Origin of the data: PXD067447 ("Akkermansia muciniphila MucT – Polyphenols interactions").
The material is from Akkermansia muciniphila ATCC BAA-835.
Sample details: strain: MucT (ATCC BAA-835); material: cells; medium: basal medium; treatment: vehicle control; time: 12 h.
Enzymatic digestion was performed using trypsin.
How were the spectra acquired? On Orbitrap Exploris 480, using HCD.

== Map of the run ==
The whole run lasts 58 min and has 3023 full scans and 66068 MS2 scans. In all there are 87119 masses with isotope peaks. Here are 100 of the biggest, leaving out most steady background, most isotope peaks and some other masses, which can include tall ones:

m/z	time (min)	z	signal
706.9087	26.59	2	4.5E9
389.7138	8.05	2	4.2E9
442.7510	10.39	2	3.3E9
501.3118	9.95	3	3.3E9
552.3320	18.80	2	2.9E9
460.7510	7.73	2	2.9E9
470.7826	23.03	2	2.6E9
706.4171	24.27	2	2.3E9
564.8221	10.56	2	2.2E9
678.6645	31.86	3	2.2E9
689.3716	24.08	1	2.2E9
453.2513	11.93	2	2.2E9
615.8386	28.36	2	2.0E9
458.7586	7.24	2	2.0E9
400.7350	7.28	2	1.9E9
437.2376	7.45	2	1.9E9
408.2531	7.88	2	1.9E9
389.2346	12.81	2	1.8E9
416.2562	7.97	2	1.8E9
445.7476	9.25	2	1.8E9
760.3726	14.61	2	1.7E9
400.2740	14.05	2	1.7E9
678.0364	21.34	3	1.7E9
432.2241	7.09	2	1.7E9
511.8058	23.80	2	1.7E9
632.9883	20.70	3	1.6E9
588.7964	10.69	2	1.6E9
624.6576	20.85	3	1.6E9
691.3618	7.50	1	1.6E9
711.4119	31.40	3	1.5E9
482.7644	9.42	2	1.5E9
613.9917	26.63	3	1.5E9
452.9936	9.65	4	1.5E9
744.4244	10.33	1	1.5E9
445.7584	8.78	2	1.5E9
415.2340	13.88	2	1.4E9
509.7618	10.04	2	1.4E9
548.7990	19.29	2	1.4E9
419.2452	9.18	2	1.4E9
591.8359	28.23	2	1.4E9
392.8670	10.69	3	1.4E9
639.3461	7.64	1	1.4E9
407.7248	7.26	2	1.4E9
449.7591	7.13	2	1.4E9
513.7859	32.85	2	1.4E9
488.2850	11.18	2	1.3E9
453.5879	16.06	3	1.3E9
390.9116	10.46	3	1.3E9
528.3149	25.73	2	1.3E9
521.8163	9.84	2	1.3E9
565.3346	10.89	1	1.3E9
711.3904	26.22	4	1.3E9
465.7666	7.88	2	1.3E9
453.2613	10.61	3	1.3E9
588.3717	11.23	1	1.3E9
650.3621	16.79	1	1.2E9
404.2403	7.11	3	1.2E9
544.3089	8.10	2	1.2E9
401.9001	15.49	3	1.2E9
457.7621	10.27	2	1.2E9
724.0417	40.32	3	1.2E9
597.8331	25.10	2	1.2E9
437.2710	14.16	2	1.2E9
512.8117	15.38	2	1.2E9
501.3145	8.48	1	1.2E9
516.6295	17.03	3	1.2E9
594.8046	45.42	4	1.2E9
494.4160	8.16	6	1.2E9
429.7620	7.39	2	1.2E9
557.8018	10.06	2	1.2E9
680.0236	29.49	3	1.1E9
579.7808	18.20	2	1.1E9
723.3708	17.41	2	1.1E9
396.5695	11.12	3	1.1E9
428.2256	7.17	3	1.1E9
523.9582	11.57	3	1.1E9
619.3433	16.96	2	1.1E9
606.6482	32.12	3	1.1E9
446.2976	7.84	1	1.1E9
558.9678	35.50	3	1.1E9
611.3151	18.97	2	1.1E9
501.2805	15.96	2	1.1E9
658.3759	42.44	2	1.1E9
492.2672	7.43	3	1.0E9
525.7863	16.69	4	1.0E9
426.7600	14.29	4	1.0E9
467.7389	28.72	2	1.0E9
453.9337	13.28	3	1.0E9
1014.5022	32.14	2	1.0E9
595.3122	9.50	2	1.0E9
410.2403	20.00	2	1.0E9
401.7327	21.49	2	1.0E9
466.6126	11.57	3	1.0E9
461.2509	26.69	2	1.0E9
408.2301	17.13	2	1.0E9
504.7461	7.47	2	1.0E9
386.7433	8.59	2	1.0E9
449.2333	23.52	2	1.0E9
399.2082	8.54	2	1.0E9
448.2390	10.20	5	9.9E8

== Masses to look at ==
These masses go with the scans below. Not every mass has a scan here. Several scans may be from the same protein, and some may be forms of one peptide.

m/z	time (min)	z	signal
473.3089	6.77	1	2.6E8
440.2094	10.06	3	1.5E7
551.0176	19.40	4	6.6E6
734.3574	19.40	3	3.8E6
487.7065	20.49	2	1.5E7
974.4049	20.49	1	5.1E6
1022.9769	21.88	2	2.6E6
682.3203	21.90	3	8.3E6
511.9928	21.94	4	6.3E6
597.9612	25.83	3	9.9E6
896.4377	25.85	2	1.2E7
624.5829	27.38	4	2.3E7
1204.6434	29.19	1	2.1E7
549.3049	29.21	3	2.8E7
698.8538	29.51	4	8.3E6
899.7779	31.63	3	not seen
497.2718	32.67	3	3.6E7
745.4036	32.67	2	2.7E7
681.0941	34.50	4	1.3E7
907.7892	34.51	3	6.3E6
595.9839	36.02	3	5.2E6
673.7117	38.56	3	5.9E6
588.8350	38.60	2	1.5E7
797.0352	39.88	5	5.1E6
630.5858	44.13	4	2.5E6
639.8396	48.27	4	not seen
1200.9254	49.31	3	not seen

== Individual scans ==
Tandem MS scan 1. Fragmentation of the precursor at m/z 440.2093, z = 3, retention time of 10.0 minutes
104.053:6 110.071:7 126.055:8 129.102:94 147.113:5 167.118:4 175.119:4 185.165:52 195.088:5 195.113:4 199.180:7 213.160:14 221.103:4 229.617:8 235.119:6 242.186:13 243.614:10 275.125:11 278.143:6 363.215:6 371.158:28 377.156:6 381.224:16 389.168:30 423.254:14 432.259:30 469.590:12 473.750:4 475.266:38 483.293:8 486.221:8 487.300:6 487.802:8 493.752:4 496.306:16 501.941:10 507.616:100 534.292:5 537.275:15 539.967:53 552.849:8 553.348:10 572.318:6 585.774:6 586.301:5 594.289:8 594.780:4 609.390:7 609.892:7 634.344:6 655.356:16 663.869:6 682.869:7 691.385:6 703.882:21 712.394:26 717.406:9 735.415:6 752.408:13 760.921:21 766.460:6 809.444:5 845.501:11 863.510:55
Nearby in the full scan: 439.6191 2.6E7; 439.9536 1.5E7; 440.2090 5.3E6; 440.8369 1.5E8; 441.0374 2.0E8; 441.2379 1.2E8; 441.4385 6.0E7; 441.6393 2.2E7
Annotated peaks: nothing assigned
Peptide: unassigned

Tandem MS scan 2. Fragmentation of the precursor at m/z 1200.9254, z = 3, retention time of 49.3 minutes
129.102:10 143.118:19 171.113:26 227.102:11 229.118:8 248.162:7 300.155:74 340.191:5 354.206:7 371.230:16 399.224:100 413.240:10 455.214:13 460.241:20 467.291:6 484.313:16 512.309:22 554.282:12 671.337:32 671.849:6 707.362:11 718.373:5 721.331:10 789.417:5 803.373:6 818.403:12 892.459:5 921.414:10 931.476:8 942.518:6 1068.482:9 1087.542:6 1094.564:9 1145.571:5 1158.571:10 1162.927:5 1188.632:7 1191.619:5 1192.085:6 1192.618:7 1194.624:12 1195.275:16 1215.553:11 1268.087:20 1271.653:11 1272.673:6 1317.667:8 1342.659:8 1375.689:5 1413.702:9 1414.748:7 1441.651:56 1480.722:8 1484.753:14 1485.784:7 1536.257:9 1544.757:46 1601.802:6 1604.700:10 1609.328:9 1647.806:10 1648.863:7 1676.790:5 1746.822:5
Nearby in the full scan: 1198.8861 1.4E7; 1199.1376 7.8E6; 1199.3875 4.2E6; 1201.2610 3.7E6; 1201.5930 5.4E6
Annotated peaks: y1-H2O at 129.102; a2 at 143.118; b2 at 171.113; int(PE) at 227.102; int(EV) at 229.118; y2 at 248.162; b3 at 300.155; a4 at 371.230; b4 at 399.224; int(PEID) at 455.214; y4 at 460.241; a5 at 484.313; b5 at 512.309; int(PEIDV) at 554.282; y6 at 671.337; y12 2+ at 721.331; y7 at 818.403; y8 at 921.414; y9 at 1068.482; y10 at 1215.553; y23 2+ at 1268.087; y12 at 1441.651; y13 at 1604.700; b31 2+ at 1676.790
Peptide: GIEVIPEIDVPGHNQALAAAYPEFFCFPNPDTK as its M+1 isotope (90%)

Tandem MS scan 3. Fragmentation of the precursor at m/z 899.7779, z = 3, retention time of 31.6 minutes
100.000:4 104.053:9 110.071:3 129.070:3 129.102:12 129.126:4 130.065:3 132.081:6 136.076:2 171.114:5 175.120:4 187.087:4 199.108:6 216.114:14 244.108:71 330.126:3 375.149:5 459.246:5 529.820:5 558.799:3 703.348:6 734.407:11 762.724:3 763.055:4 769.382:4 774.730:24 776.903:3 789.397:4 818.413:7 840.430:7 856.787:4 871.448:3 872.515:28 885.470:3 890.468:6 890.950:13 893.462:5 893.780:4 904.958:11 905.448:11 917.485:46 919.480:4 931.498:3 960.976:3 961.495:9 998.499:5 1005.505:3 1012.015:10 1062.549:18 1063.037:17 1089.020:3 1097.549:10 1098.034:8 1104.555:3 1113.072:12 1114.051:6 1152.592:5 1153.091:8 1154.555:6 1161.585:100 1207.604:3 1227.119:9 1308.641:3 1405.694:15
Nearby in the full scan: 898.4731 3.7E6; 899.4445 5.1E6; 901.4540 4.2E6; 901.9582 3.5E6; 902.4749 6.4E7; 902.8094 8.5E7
Annotated peaks: imm(M) at 104.053; y1-H2O at 129.102; imm(Y) at 136.076; int(PT-CO) at 171.114; int(PT) at 199.108; a2 at 216.114; b2 at 244.108; b3 at 375.149; y8 2+ at 459.246; y20 3+ at 774.730; y21 3+ at 818.413; y14 2+ at 840.430; precursor-NH3 3+ at 893.780; y15 2+ at 904.958; y8 at 917.485; y16 2+ at 961.495; y17 2+ at 1012.015; y18 2+ at 1062.549; y19-NH3 2+ at 1104.555; y19 2+ at 1113.072; y20-H2O 2+ at 1152.592; y20-NH3 2+ at 1153.091; y20 2+ at 1161.585; y21 2+ at 1227.119
Peptide: GWMPTTTLEQSYRLDPAYGRPEK as its M+1 isotope (90%)

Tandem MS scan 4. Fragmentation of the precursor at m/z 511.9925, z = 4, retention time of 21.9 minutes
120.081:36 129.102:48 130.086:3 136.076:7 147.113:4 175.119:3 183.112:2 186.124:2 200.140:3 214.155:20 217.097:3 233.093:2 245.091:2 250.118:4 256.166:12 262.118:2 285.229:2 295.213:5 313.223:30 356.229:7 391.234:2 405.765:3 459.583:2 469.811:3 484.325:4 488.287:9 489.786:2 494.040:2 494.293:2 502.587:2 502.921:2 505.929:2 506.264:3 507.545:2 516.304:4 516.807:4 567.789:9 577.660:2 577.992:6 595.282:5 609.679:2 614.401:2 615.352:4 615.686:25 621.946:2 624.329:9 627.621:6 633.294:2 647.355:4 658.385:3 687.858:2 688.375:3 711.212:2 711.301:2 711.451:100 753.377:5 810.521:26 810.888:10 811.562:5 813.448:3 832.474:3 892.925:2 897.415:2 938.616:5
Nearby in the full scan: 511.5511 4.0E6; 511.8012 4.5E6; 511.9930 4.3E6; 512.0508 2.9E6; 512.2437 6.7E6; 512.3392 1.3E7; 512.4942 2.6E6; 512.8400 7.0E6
Annotated peaks: imm(F) at 120.081; y1-H2O at 129.102; y1-NH3 at 130.086; imm(Y) at 136.076; y1 at 147.113; b2-NH3 at 245.091; b2 at 262.118; y3 at 391.234; y4 at 488.287; y12 3+ at 502.587; y12 3+ isotope at 502.921; y14 3+ at 595.282; y15 3+ at 633.294; y11 2+ at 687.858; y12 2+ at 753.377; y13 2+ at 810.888
Peptide: FNYDMERTKENEPPFK (99%)

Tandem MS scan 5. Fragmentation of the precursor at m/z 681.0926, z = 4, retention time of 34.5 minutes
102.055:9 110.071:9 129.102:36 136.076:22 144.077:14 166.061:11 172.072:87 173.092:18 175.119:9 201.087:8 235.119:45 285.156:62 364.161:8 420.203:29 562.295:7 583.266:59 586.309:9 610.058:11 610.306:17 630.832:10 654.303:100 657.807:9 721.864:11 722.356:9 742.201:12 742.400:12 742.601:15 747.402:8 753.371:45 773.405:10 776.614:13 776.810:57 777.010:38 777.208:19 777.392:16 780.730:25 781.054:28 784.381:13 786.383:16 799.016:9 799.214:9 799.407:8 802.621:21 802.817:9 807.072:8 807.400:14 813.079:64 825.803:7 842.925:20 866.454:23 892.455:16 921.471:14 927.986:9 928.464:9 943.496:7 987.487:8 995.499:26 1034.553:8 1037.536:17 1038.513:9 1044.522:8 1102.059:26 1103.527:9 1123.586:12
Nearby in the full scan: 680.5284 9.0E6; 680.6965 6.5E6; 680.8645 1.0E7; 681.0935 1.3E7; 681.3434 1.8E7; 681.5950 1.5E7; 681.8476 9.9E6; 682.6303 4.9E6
Annotated peaks: imm(E) at 102.055; imm(H) at 110.071; imm(Y) at 136.076; a2 at 144.077; b2 at 172.072; y1 at 175.119; int(PH) at 235.119; b3 at 285.156; int(PHE) at 364.161; y4 at 420.203; y10 2+ at 562.295; y5 at 583.266; y21 4+ at 610.058; y21 4+ isotope at 610.306; y6 at 654.303; y13 2+ at 747.402; y7 at 753.371; y20 3+ at 780.730; y21 3+ at 813.079; y8 at 866.454; b16 2+ at 928.464; y16 2+ at 943.496; y9 at 995.499; y18 2+ at 1037.536; y19 2+ at 1102.059; y10 at 1123.586
Peptide: NGIPHEGMYTKQELKELVAYCAAR (99%)

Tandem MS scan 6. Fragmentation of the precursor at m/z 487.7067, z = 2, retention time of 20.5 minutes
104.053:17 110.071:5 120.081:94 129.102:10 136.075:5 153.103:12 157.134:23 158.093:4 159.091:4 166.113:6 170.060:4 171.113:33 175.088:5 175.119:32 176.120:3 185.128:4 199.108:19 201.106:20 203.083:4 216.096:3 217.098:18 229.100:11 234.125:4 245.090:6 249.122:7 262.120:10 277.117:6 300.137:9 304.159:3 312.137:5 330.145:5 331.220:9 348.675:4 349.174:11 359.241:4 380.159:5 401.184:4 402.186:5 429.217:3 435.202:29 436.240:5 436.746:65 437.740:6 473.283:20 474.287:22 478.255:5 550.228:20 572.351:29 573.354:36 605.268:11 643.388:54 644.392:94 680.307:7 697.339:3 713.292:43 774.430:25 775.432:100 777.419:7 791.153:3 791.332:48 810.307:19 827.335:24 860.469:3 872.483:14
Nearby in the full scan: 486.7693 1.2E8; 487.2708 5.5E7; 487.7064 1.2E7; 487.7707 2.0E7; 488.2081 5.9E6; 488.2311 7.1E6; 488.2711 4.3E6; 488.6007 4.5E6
Annotated peaks: imm(M) at 104.053; imm(F) at 120.081; imm(Y) at 136.075; y1-NH3 at 158.093; y1 at 175.119; y1 isotope at 176.120; a2 at 234.125; b2-NH3 at 245.090; b2 at 262.120; y2 at 304.159; y3 at 435.202; y4 at 550.228; y5 at 713.292; y6-NH3 at 810.307; y6 at 827.335
Peptide: FNYDMER (99%)
Another precursor seems to contribute: TPMAVNALR [z=2] - b2 at 199.108; y3 at 359.241; b4 at 401.184; y4 at 473.283; y5 at 572.351; y6 at 643.388; y7 at 774.430

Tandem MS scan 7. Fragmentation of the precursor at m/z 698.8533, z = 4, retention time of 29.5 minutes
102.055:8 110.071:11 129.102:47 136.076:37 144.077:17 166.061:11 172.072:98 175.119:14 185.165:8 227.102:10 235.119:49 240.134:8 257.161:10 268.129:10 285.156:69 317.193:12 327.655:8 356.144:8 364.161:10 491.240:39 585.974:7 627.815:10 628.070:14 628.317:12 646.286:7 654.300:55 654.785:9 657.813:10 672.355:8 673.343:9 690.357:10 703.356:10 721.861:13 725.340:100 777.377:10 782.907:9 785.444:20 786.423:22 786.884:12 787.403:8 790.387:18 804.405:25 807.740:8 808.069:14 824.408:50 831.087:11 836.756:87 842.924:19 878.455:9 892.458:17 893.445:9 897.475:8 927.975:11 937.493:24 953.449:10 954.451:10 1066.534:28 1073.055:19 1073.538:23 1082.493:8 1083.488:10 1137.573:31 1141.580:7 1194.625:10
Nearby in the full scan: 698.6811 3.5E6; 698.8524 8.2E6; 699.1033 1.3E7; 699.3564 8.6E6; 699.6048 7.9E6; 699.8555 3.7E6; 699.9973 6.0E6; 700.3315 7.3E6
Compared with scan 5, the neutral mass is about 71.04 Da heavier. The peaks in common include that scan's b2, b3 and y1. Moved by the same mass: scan 5's y4 to 491.240, y5 to 654.300, y6 to 725.340, y7 to 824.408, y8 to 937.493.
Annotated peaks: imm(E) at 102.055; imm(H) at 110.071; imm(Y) at 136.076; a2 at 144.077; b2 at 172.072; y1 at 175.119; int(PH) at 235.119; a3 at 257.161; b3-NH3 at 268.129; b3 at 285.156; y3 at 317.193; y5 2+ at 327.655; int(PHE) at 364.161; y4 at 491.240; y21 4+ at 627.815; y21 4+ isotope at 628.070; y21 4+ 2nd isotope at 628.317; y5 at 654.300; y6 at 725.340; y13 2+ at 782.907; y20 3+ at 804.405; y7 at 824.408; y21 3+ at 836.756; y23 3+ at 893.445; y15 2+ at 897.475; y8 at 937.493; y9 at 1066.534; y18 2+ at 1073.055; y19 2+ at 1137.573; y10 at 1194.625
Peptide: NGIPHEGMYTKQELKELVAYC(+71.04)AAR (75%)

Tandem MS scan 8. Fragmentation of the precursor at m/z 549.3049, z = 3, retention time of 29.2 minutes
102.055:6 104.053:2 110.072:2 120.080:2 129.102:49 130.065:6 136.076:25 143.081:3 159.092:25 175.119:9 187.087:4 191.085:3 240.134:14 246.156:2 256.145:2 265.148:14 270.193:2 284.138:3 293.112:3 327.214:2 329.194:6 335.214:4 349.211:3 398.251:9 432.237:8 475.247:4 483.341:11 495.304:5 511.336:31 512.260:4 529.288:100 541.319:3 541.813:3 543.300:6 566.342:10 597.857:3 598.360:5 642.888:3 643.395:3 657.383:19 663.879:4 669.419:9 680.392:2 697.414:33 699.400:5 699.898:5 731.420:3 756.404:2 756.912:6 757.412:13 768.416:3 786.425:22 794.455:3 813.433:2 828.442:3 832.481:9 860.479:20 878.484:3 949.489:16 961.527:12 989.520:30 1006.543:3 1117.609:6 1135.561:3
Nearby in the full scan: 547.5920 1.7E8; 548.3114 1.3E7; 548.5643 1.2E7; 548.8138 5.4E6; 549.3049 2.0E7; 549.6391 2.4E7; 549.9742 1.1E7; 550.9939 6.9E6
Annotated peaks: imm(E) at 102.055; imm(Y) at 136.076; imm(W) at 159.092; y1 at 175.119; y2 at 246.156; int(PW-CO) at 256.145; y4 2+ at 265.148; b2 at 270.193; int(PW) at 284.138; int(YE) at 293.112; y5 2+ at 329.194; b5 2+ at 349.211; b3 at 398.251; y3 at 432.237; y7 2+ at 475.247; a4 at 483.341; b4 at 511.336; y4-NH3 at 512.260; y4 at 529.288; precursor-H2O 3+ at 543.300; y5 at 657.383; a5 at 669.419; b5-NH3 at 680.392; b5 at 697.414; y6-H2O at 768.416; y6 at 786.425; a6 at 832.481; b6 at 860.479; y7 at 949.489; a7 at 961.527; b7 at 989.520; b8 at 1117.609; y8 at 1135.561
Peptide: RIQLWYEKPWAR (99%)
Another precursor seems to contribute: RVAPAALDAMIEKVGLSHRR [z=4] - b3 at 327.214; b5 at 495.304; b6 at 566.342; b8 at 794.455

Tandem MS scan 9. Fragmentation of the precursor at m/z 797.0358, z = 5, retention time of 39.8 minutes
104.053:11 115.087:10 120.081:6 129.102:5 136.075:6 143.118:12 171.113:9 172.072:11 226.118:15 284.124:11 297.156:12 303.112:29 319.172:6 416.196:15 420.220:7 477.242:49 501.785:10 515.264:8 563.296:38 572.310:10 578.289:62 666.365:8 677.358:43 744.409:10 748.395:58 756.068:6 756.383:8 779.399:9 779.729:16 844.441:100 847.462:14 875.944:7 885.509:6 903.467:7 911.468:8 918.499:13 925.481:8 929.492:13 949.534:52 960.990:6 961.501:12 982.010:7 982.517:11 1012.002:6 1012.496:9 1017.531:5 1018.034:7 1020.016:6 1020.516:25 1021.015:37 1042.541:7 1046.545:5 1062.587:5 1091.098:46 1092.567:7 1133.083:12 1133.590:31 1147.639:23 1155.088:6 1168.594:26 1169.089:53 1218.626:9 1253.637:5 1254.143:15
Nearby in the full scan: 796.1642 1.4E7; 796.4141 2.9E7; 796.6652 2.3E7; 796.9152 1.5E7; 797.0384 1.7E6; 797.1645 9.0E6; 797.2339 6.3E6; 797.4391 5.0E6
Annotated peaks: imm(Y) at 136.075; int(PEG) at 284.124; y7 2+ at 501.785; y14 3+ at 563.296; y10 2+ at 666.365; y12 2+ at 744.409; y14 2+ at 844.441; b16 2+ at 885.509; y16 2+ at 929.492; b17 2+ at 949.534; y18 2+ at 1042.541; b19 2+ at 1062.587; b20 2+ at 1091.098; b21 2+ at 1147.639
Peptide: IYGLATLRQLRDQLAGQPEGIPCGVITDKPRYPWR (90%)
Another precursor seems to contribute: NGMLVAQDFFRKNGLEFAPQAVAVTGTGSR [z=4] - b2 at 172.072; b3 at 303.112; y3 at 319.172; b4 at 416.196; y4 at 420.220; y5 at 477.242; b5 at 515.264; y6 at 578.289; y7 at 677.358; y8 at 748.395; y9 at 847.462; y10 at 918.499

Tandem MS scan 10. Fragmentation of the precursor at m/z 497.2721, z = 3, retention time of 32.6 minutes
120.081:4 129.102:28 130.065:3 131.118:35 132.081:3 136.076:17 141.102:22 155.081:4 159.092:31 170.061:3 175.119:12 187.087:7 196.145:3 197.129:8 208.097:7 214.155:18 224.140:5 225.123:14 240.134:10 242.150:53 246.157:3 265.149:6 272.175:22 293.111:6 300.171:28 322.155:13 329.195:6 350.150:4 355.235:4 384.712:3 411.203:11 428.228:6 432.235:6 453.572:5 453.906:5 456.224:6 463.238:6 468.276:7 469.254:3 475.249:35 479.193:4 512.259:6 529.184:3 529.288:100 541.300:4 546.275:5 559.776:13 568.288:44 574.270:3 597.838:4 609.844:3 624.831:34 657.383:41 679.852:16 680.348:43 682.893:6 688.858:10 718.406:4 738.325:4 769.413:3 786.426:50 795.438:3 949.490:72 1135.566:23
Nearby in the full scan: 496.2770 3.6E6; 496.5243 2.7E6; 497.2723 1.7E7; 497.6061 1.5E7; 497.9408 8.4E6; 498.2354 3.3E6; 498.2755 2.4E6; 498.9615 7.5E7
Relative to scan 8, the neutral mass is about 156.10 Da lighter. The peaks in common include that scan's y4, y4 2+, y5, y5 2+, y6, y7, y7 2+ and y8. Moved by the same mass: that scan's b3 to 242.150 (b2 here), b4 to 355.235 (b3 here).
Annotated peaks: imm(Y) at 136.076; imm(W) at 159.092; y1 at 175.119; a2 at 214.155; b2-H2O at 224.140; b2-NH3 at 225.123; b2 at 242.150; y2 at 246.157; y4 2+ at 265.149; int(LW-CO) at 272.175; int(YE) at 293.111; int(LW) at 300.171; int(WY-CO) at 322.155; y5 2+ at 329.195; int(WY) at 350.150; b3 at 355.235; y6-H2O 2+ at 384.712; int(QLW) at 428.228; y3 at 432.235; y7 2+ at 475.249; int(WYE) at 479.193; y4-NH3 at 512.259; y4 at 529.288; y8-NH3 2+ at 559.776; y8 2+ at 568.288; y9 2+ at 624.831; y5 at 657.383; y10-H2O 2+ at 679.852; y10-NH3 2+ at 680.348; y10 2+ at 688.858; y6 at 786.426; y7 at 949.490; y8 at 1135.566
Peptide: IQLWYEKPWAR (99%)

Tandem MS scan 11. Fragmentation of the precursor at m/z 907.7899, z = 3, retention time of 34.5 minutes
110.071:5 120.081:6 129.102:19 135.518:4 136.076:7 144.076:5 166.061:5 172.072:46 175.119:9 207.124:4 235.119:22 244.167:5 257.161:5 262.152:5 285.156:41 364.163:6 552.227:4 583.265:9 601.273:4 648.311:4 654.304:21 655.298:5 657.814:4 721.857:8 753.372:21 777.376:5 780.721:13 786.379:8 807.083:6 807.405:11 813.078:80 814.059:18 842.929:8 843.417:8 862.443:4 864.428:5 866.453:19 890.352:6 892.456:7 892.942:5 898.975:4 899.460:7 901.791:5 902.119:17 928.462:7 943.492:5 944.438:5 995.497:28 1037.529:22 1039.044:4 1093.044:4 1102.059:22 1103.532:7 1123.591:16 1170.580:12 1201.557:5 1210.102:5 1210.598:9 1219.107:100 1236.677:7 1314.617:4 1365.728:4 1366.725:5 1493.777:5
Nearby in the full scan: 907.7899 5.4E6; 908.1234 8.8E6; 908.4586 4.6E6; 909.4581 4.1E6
The same neutral mass as scan 5, in a different charge state and at about the same time. Shared peaks include that scan's y7, y8, y9, y10, y16 2+, y18 2+, y19 2+ and y21 3+.
Annotated peaks: imm(H) at 110.071; imm(Y) at 136.076; a2 at 144.076; b2 at 172.072; y1 at 175.119; int(PH-CO) at 207.124; int(PH) at 235.119; a3 at 257.161; b3 at 285.156; int(PHE) at 364.163; int(PHEGM) at 552.227; y5 at 583.265; b6 at 648.311; y6 at 654.304; y7 at 753.372; y21 3+ at 813.078; y8 at 866.453; precursor-H2O 3+ at 901.791; precursor-NH3 3+ at 902.119; b16 2+ at 928.462; y16 2+ at 943.492; y9 at 995.497; y18 2+ at 1037.529; y19-H2O 2+ at 1093.044; y19 2+ at 1102.059; y10 at 1123.591; y20 2+ at 1170.580; y21-H2O 2+ at 1210.102; y21-NH3 2+ at 1210.598; y21 2+ at 1219.107; y11 at 1236.677; y12 at 1365.728; y12 isotope at 1366.725; y13 at 1493.777
Peptide: NGIPHEGMYTKQELKELVAYCAAR (99%)

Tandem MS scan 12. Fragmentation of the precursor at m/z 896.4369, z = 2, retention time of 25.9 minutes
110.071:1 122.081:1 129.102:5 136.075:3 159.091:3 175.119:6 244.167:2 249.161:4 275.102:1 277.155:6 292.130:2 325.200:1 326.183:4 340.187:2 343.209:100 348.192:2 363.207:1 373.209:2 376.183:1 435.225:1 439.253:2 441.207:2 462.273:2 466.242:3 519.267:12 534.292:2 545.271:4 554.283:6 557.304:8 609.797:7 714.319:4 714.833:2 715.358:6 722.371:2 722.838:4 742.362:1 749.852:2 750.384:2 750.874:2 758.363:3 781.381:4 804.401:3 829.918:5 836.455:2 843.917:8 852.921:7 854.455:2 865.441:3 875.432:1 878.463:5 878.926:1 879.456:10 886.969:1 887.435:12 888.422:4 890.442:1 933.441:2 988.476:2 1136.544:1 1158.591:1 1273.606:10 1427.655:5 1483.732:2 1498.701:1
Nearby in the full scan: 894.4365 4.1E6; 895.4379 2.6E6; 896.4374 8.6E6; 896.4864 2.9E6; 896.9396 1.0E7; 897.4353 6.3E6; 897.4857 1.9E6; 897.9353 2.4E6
Annotated peaks: imm(Y) at 136.075; imm(W) at 159.091; a2 at 249.161; b2 at 277.155; y2 at 292.130; b3 at 348.192; y4 at 519.267; y9 2+ at 545.271; y10 2+ at 609.797; b12 2+ at 715.358; y12 2+ at 722.838; b13-NH3 2+ at 742.362; y13-NH3 2+ at 749.852; b13 2+ at 750.874; y13 2+ at 758.363; y7 at 804.401; b14 2+ at 843.917; precursor-H2O 2+ at 887.435; y8 at 933.441; b8 at 988.476; b11 at 1273.606; y12-NH3 at 1427.655; y13-NH3 at 1498.701
Peptide: YLAPEEREAVDRAWS (99%)

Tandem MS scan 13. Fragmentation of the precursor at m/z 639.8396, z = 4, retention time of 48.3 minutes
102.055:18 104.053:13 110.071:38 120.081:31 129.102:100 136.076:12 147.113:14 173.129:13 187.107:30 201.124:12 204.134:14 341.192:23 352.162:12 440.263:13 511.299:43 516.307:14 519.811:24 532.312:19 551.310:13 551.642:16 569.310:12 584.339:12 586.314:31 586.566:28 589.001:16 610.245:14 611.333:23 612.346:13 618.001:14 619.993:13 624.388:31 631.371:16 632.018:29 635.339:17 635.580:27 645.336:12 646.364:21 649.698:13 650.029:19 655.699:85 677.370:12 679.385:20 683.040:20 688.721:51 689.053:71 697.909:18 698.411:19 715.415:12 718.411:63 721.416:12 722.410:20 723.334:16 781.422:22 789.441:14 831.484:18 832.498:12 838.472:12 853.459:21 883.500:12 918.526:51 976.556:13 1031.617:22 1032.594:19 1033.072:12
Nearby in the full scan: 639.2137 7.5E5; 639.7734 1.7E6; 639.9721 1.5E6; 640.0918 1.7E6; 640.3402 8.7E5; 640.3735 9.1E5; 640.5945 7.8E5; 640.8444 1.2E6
Annotated peaks: imm(E) at 102.055; imm(M) at 104.053; imm(H) at 110.071; imm(F) at 120.081; y1-H2O at 129.102; y1 at 147.113; a2 at 187.107; y2 at 204.134; y3 at 341.192; b3 at 352.162; y4 at 440.263; y5 at 511.299; y15 3+ at 569.310; y20 4+ at 586.314; y20 4+ isotope at 586.566; b5 at 610.245; y6 at 624.388; precursor-H2O 4+ at 635.339; precursor-NH3 4+ at 635.580; y17 3+ at 649.698; y17 3+ isotope at 650.029; y13 2+ at 715.415; b6 at 723.334; y20 3+ at 781.422; y15 2+ at 853.459
Peptide: DVHEELKEFIKKMSSMLAVHGK (99%)
Another precursor seems to contribute: RITRPSDVLKLDQEIEAVVLSISVKEQK [z=5] - y4 at 532.312; y6 at 718.411; y8 at 918.526; y9 at 1031.617

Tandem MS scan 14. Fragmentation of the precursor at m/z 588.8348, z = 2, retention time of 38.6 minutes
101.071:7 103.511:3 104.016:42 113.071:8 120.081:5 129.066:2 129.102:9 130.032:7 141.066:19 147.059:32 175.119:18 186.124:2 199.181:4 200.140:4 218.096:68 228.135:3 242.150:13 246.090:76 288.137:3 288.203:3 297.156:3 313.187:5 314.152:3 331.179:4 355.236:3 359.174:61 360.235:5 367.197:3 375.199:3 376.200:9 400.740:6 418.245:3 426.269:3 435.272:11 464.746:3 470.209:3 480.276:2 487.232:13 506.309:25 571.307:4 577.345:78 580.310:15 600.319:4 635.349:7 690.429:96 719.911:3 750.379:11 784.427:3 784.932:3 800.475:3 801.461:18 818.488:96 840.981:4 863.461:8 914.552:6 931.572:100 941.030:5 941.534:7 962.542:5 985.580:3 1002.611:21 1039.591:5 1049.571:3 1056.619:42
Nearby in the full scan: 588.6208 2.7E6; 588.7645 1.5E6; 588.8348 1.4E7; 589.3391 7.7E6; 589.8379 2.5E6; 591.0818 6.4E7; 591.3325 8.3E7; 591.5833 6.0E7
Annotated peaks: imm(Q) at 101.071; imm(F) at 120.081; a1 at 147.059; y1 at 175.119; a2 at 218.096; int(LQ) at 242.150; b2 at 246.090; y2 at 288.203; int(ALQ) at 313.187; a3 at 331.179; int(LQL) at 355.236; b3 at 359.174; y3-NH3 at 418.245; int(ALQL) at 426.269; y3 at 435.272; b4-NH3 at 470.209; b4 at 487.232; y4 at 506.309; y5 at 577.345; b5 at 600.319; y6 at 690.429; y7-NH3 at 801.461; y7 at 818.488; y8-NH3 at 914.552; y8 at 931.572; y9-NH3 at 985.580; y9 at 1002.611
Peptide: C(+71.04)ALQLAAFIR (90%)

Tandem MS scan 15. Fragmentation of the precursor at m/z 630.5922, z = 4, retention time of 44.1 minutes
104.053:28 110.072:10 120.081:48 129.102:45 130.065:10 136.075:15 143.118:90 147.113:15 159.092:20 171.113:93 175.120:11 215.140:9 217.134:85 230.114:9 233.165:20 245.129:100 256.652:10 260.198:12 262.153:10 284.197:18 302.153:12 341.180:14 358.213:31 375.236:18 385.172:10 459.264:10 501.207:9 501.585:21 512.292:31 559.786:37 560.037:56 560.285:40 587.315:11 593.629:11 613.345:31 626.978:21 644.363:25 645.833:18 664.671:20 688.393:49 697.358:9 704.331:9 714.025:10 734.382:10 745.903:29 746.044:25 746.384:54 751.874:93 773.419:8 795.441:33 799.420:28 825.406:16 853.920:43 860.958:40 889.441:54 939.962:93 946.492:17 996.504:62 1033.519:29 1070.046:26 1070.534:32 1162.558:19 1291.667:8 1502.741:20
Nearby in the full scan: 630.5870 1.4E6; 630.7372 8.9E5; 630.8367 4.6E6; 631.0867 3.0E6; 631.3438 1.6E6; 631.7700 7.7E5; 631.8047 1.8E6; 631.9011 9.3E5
Annotated peaks: imm(M) at 104.053; imm(F) at 120.081; y1-H2O at 129.102; imm(Y) at 136.075; y1 at 147.113; imm(W) at 159.092; y2 at 260.198; y12 3+ at 459.264; y6 at 644.363; y12 2+ at 688.393; y13 2+ at 745.903; y14 2+ at 795.441; b6 at 799.420; y15 2+ at 860.958
Peptide: (+26.02)-YPWRGLMVDPARFFIPTADLK (35%)

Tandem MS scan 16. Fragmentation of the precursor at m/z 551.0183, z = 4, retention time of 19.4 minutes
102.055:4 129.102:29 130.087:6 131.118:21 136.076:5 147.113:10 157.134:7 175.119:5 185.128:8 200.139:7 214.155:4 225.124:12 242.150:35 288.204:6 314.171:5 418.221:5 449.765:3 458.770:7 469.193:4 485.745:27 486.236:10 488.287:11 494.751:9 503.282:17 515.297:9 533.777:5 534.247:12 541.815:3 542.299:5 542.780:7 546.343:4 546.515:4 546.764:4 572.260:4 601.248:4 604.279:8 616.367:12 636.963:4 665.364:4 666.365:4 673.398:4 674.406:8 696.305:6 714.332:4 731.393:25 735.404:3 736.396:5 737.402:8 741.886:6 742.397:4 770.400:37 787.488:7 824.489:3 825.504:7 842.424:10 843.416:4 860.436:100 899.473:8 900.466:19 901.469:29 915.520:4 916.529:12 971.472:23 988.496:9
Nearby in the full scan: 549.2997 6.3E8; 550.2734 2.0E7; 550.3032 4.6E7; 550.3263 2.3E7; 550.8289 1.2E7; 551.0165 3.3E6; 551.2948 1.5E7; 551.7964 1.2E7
Against scan 4, this peptide measures about 156.10 Da heavier. The peaks in common include scan 4's y1 and y4. Shifted by that mass: scan 4's b2 to 418.221 (b3 here).
Annotated peaks: imm(E) at 102.055; y1-H2O at 129.102; y1-NH3 at 130.087; imm(Y) at 136.076; y1 at 147.113; b3 at 418.221; y8-H2O 2+ at 485.745; y8-NH3 2+ at 486.236; y4 at 488.287; y8 2+ at 494.751; int(ERTK) at 515.297; precursor-H2O 4+ at 546.515; precursor-NH3 4+ at 546.764; b14 3+ at 604.279; b5 at 696.305; y6-NH3 at 714.332; y8-NH3 at 971.472; y8 at 988.496
Peptide: RFNYDMERTKENEPPFK (90%)
Another precursor seems to contribute: LQEDIDQIK [z=2] - b2 at 242.150; y4 at 503.282; y5 at 616.367; y6 at 731.393; y7 at 860.436

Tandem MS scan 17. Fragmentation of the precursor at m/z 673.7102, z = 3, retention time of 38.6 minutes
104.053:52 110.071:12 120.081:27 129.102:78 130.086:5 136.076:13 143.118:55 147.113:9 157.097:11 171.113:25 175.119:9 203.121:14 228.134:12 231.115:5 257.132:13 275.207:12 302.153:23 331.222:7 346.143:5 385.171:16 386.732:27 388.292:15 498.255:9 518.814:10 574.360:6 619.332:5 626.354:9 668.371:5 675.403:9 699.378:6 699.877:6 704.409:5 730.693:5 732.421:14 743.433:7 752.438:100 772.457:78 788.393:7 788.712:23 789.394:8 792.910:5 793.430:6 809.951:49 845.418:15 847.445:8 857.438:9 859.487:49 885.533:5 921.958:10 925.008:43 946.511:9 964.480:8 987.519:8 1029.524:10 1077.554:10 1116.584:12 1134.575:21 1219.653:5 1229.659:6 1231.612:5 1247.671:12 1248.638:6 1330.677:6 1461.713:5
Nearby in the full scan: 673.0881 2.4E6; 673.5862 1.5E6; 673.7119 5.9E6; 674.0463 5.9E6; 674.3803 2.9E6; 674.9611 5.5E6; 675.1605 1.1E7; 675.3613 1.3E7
Annotated peaks: imm(M) at 104.053; imm(F) at 120.081; y1-H2O at 129.102; y1-NH3 at 130.086; a2 at 143.118; y1 at 147.113; b2 at 171.113; int(MV-CO) at 203.121; int(MV) at 231.115; y2 at 275.207; b3 at 302.153; int(MVD) at 346.143; int(PTAD) at 385.171; y7 2+ at 386.732; y3 at 388.292; int(PTADL) at 498.255; y5 at 574.360; int(PARFF) at 619.332; int(PTADLK) at 626.354; y6 at 675.403; int(PARFFI) at 732.421; y13-H2O 2+ at 743.433; y13 2+ at 752.438; y7 at 772.457; y14 2+ at 809.951; y15 2+ at 859.487; y8 at 885.533; y16 2+ at 925.008; b10 at 1134.575; b11-H2O at 1229.659; b11 at 1247.671
Peptide: GLMVDPARFFIPTADLKK (99%)

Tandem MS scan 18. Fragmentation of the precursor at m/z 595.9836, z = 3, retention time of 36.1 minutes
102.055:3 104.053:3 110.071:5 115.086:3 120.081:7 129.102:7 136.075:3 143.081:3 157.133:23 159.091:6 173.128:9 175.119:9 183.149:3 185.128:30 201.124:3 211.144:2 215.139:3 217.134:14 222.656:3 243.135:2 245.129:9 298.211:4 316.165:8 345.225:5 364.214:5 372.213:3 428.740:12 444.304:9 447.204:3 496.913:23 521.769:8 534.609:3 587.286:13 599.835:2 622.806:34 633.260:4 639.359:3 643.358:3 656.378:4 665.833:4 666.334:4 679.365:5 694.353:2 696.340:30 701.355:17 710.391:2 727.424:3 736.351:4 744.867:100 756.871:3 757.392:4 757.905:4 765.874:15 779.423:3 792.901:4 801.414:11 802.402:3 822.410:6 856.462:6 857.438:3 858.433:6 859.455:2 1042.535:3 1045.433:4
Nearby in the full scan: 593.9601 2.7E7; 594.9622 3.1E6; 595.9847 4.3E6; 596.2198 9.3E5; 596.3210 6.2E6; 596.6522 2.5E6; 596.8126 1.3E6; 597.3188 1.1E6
Annotated peaks: imm(E) at 102.055; imm(M) at 104.053; imm(F) at 120.081; a2 at 157.133; y1 at 175.119; int(LP-CO) at 183.149; b2 at 185.128; int(LP) at 211.144; int(PF-CO) at 217.134; y3 2+ at 222.656; int(PF) at 245.129; b3 at 298.211; int(PFA) at 316.165; y6 2+ at 364.214; y7 2+ at 428.740; y3 at 444.304; int(PFAM) at 447.204; y13 3+ at 496.913; y9 2+ at 521.769; y14 3+ at 534.609; y10 2+ at 587.286; y11 2+ at 622.806; y5-NH3 at 639.359; y5 at 656.378; y12 2+ at 696.340; y6-NH3 at 710.391; y6 at 727.424; y13-NH3 2+ at 736.351; y13 2+ at 744.867; y14-NH3 2+ at 792.901; y14 2+ at 801.414; y7 at 856.462; y9 at 1042.535
Peptide: ALLPFAMADEAPDIRR (99%)

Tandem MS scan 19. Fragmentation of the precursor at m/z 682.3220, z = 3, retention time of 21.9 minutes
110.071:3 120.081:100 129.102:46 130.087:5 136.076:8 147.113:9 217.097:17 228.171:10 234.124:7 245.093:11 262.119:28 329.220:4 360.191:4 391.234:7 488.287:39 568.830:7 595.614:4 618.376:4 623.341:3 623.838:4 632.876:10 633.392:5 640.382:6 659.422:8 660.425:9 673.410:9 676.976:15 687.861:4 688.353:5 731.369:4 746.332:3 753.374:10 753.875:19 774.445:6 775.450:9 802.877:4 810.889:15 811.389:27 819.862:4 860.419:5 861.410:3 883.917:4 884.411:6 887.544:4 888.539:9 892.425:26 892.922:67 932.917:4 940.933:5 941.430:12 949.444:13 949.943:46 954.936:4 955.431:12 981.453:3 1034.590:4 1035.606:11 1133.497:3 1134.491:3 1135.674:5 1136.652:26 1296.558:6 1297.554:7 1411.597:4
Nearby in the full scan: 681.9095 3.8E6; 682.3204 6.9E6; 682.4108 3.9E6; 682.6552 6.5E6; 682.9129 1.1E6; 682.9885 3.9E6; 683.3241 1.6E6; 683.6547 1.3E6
The same neutral mass as scan 4, at another charge and at about the same time. The peaks in common include that scan's b2, y1, y3, y4, y11 2+, y12 2+ and y13 2+.
Annotated peaks: imm(F) at 120.081; y1-H2O at 129.102; y1-NH3 at 130.087; imm(Y) at 136.076; y1 at 147.113; a2 at 234.124; b2-NH3 at 245.093; b2 at 262.119; y3 at 391.234; y4 at 488.287; y10 2+ at 623.341; y10 2+ isotope at 623.838; y11 2+ at 687.861; y6 at 731.369; y12 2+ at 753.374; y13 2+ at 810.889; y13 2+ isotope at 811.389; y7 at 860.419; y14-NH3 2+ at 883.917; y14 2+ at 892.425; y15 2+ at 949.444; b10-H2O at 1296.558; b10-NH3 at 1297.554; b11-NH3 at 1411.597
Peptide: FNYDMERTKENEPPFK (99%)

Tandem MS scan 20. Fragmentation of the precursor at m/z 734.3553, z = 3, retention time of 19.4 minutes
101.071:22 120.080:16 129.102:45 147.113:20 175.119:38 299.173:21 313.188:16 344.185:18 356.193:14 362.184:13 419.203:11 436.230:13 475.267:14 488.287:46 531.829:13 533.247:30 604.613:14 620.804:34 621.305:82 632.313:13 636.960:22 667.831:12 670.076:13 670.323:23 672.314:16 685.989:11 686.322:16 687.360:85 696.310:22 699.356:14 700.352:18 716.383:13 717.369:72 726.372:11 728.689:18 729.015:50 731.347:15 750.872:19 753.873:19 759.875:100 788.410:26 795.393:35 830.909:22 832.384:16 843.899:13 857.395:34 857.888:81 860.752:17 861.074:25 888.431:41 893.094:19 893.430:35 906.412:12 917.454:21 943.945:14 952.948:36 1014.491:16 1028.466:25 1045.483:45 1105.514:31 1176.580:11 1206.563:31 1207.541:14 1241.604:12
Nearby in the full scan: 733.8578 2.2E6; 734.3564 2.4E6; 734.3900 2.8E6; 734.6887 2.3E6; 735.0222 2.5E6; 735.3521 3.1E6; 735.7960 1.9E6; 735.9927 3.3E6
The same neutral mass as scan 16, at another charge and at about the same time. Recurring here: scan 16's b5, y1 and y4.
Annotated peaks: imm(F) at 120.080; y1-H2O at 129.102; y1 at 147.113; y4 at 488.287; b5 at 696.310; precursor-NH3 3+ at 728.689; b13 2+ at 857.395
Peptide: RFNYDMERTKENEPPFK (60%)

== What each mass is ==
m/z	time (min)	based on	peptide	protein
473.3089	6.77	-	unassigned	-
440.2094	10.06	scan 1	unassigned	-
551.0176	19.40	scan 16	RFNYDMERTKENEPPFK	beta-N-acetylhexosaminidase (B2UP58)
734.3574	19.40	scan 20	RFNYDMERTKENEPPFK (uncertain)	beta-N-acetylhexosaminidase (B2UP58), if the peptide is right
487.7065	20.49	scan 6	FNYDMER	beta-N-acetylhexosaminidase (B2UP58)
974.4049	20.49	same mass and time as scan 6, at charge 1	FNYDMER	beta-N-acetylhexosaminidase (B2UP58)
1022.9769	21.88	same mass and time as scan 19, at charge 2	FNYDMERTKENEPPFK	beta-N-acetylhexosaminidase (B2UP58)
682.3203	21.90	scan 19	FNYDMERTKENEPPFK	beta-N-acetylhexosaminidase (B2UP58)
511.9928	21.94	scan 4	FNYDMERTKENEPPFK	beta-N-acetylhexosaminidase (B2UP58)
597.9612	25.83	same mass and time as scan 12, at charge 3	YLAPEEREAVDRAWS	Uncharacterized protein (B2URL2)
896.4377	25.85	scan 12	YLAPEEREAVDRAWS	Uncharacterized protein (B2URL2)
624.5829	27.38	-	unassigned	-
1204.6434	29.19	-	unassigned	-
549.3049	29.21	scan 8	RIQLWYEKPWAR	beta-N-acetylhexosaminidase (B2UP58)
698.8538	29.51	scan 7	NGIPHEGMYTKQELKELVAYC(+71.04)AAR (uncertain)	beta-N-acetylhexosaminidase (B2UP58), if the peptide is right
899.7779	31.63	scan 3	GWMPTTTLEQSYRLDPAYGRPEK as its M+1 isotope	beta-N-acetylhexosaminidase (B2UP58)
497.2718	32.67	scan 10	IQLWYEKPWAR	beta-N-acetylhexosaminidase (B2UP58)
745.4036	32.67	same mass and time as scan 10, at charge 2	IQLWYEKPWAR	beta-N-acetylhexosaminidase (B2UP58)
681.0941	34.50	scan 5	NGIPHEGMYTKQELKELVAYCAAR	beta-N-acetylhexosaminidase (B2UP58)
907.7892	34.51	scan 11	NGIPHEGMYTKQELKELVAYCAAR	beta-N-acetylhexosaminidase (B2UP58)
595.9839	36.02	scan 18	ALLPFAMADEAPDIRR	Uncharacterized protein (B2URL2)
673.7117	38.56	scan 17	GLMVDPARFFIPTADLKK	beta-N-acetylhexosaminidase (B2UP58)
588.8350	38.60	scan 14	C(+71.04)ALQLAAFIR	Uncharacterized protein (B2URL2)
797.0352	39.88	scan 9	IYGLATLRQLRDQLAGQPEGIPCGVITDKPRYPWR	beta-N-acetylhexosaminidase (B2UP58)
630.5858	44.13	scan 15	(+26.02)-YPWRGLMVDPARFFIPTADLK (only a guess)	beta-N-acetylhexosaminidase (B2UP58), if the peptide is right
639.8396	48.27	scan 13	DVHEELKEFIKKMSSMLAVHGK	beta-N-acetylhexosaminidase (B2UP58)
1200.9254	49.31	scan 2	GIEVIPEIDVPGHNQALAAAYPEFFCFPNPDTK as its M+1 isotope	beta-N-acetylhexosaminidase (B2UP58)

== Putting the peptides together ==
- Scans 2, 3, 4, 5, 6, 8, 9, 10, 11, 13, 16, 17 and 19: 11 peptides of beta-N-acetylhexosaminidase (Amuc_2019, B2UP58). These scans cover residues 92-144, 190-246, 315-348, 402-424 and 488-504 of its 504 residues. Scans 7, 15 and 20 may belong here too.
- Scans 12, 14 and 18: 3 peptides of Uncharacterized protein (Amuc_1272, B2URL2). These scans cover residues 75-84, 93-108 and 264-278 of its 278 residues.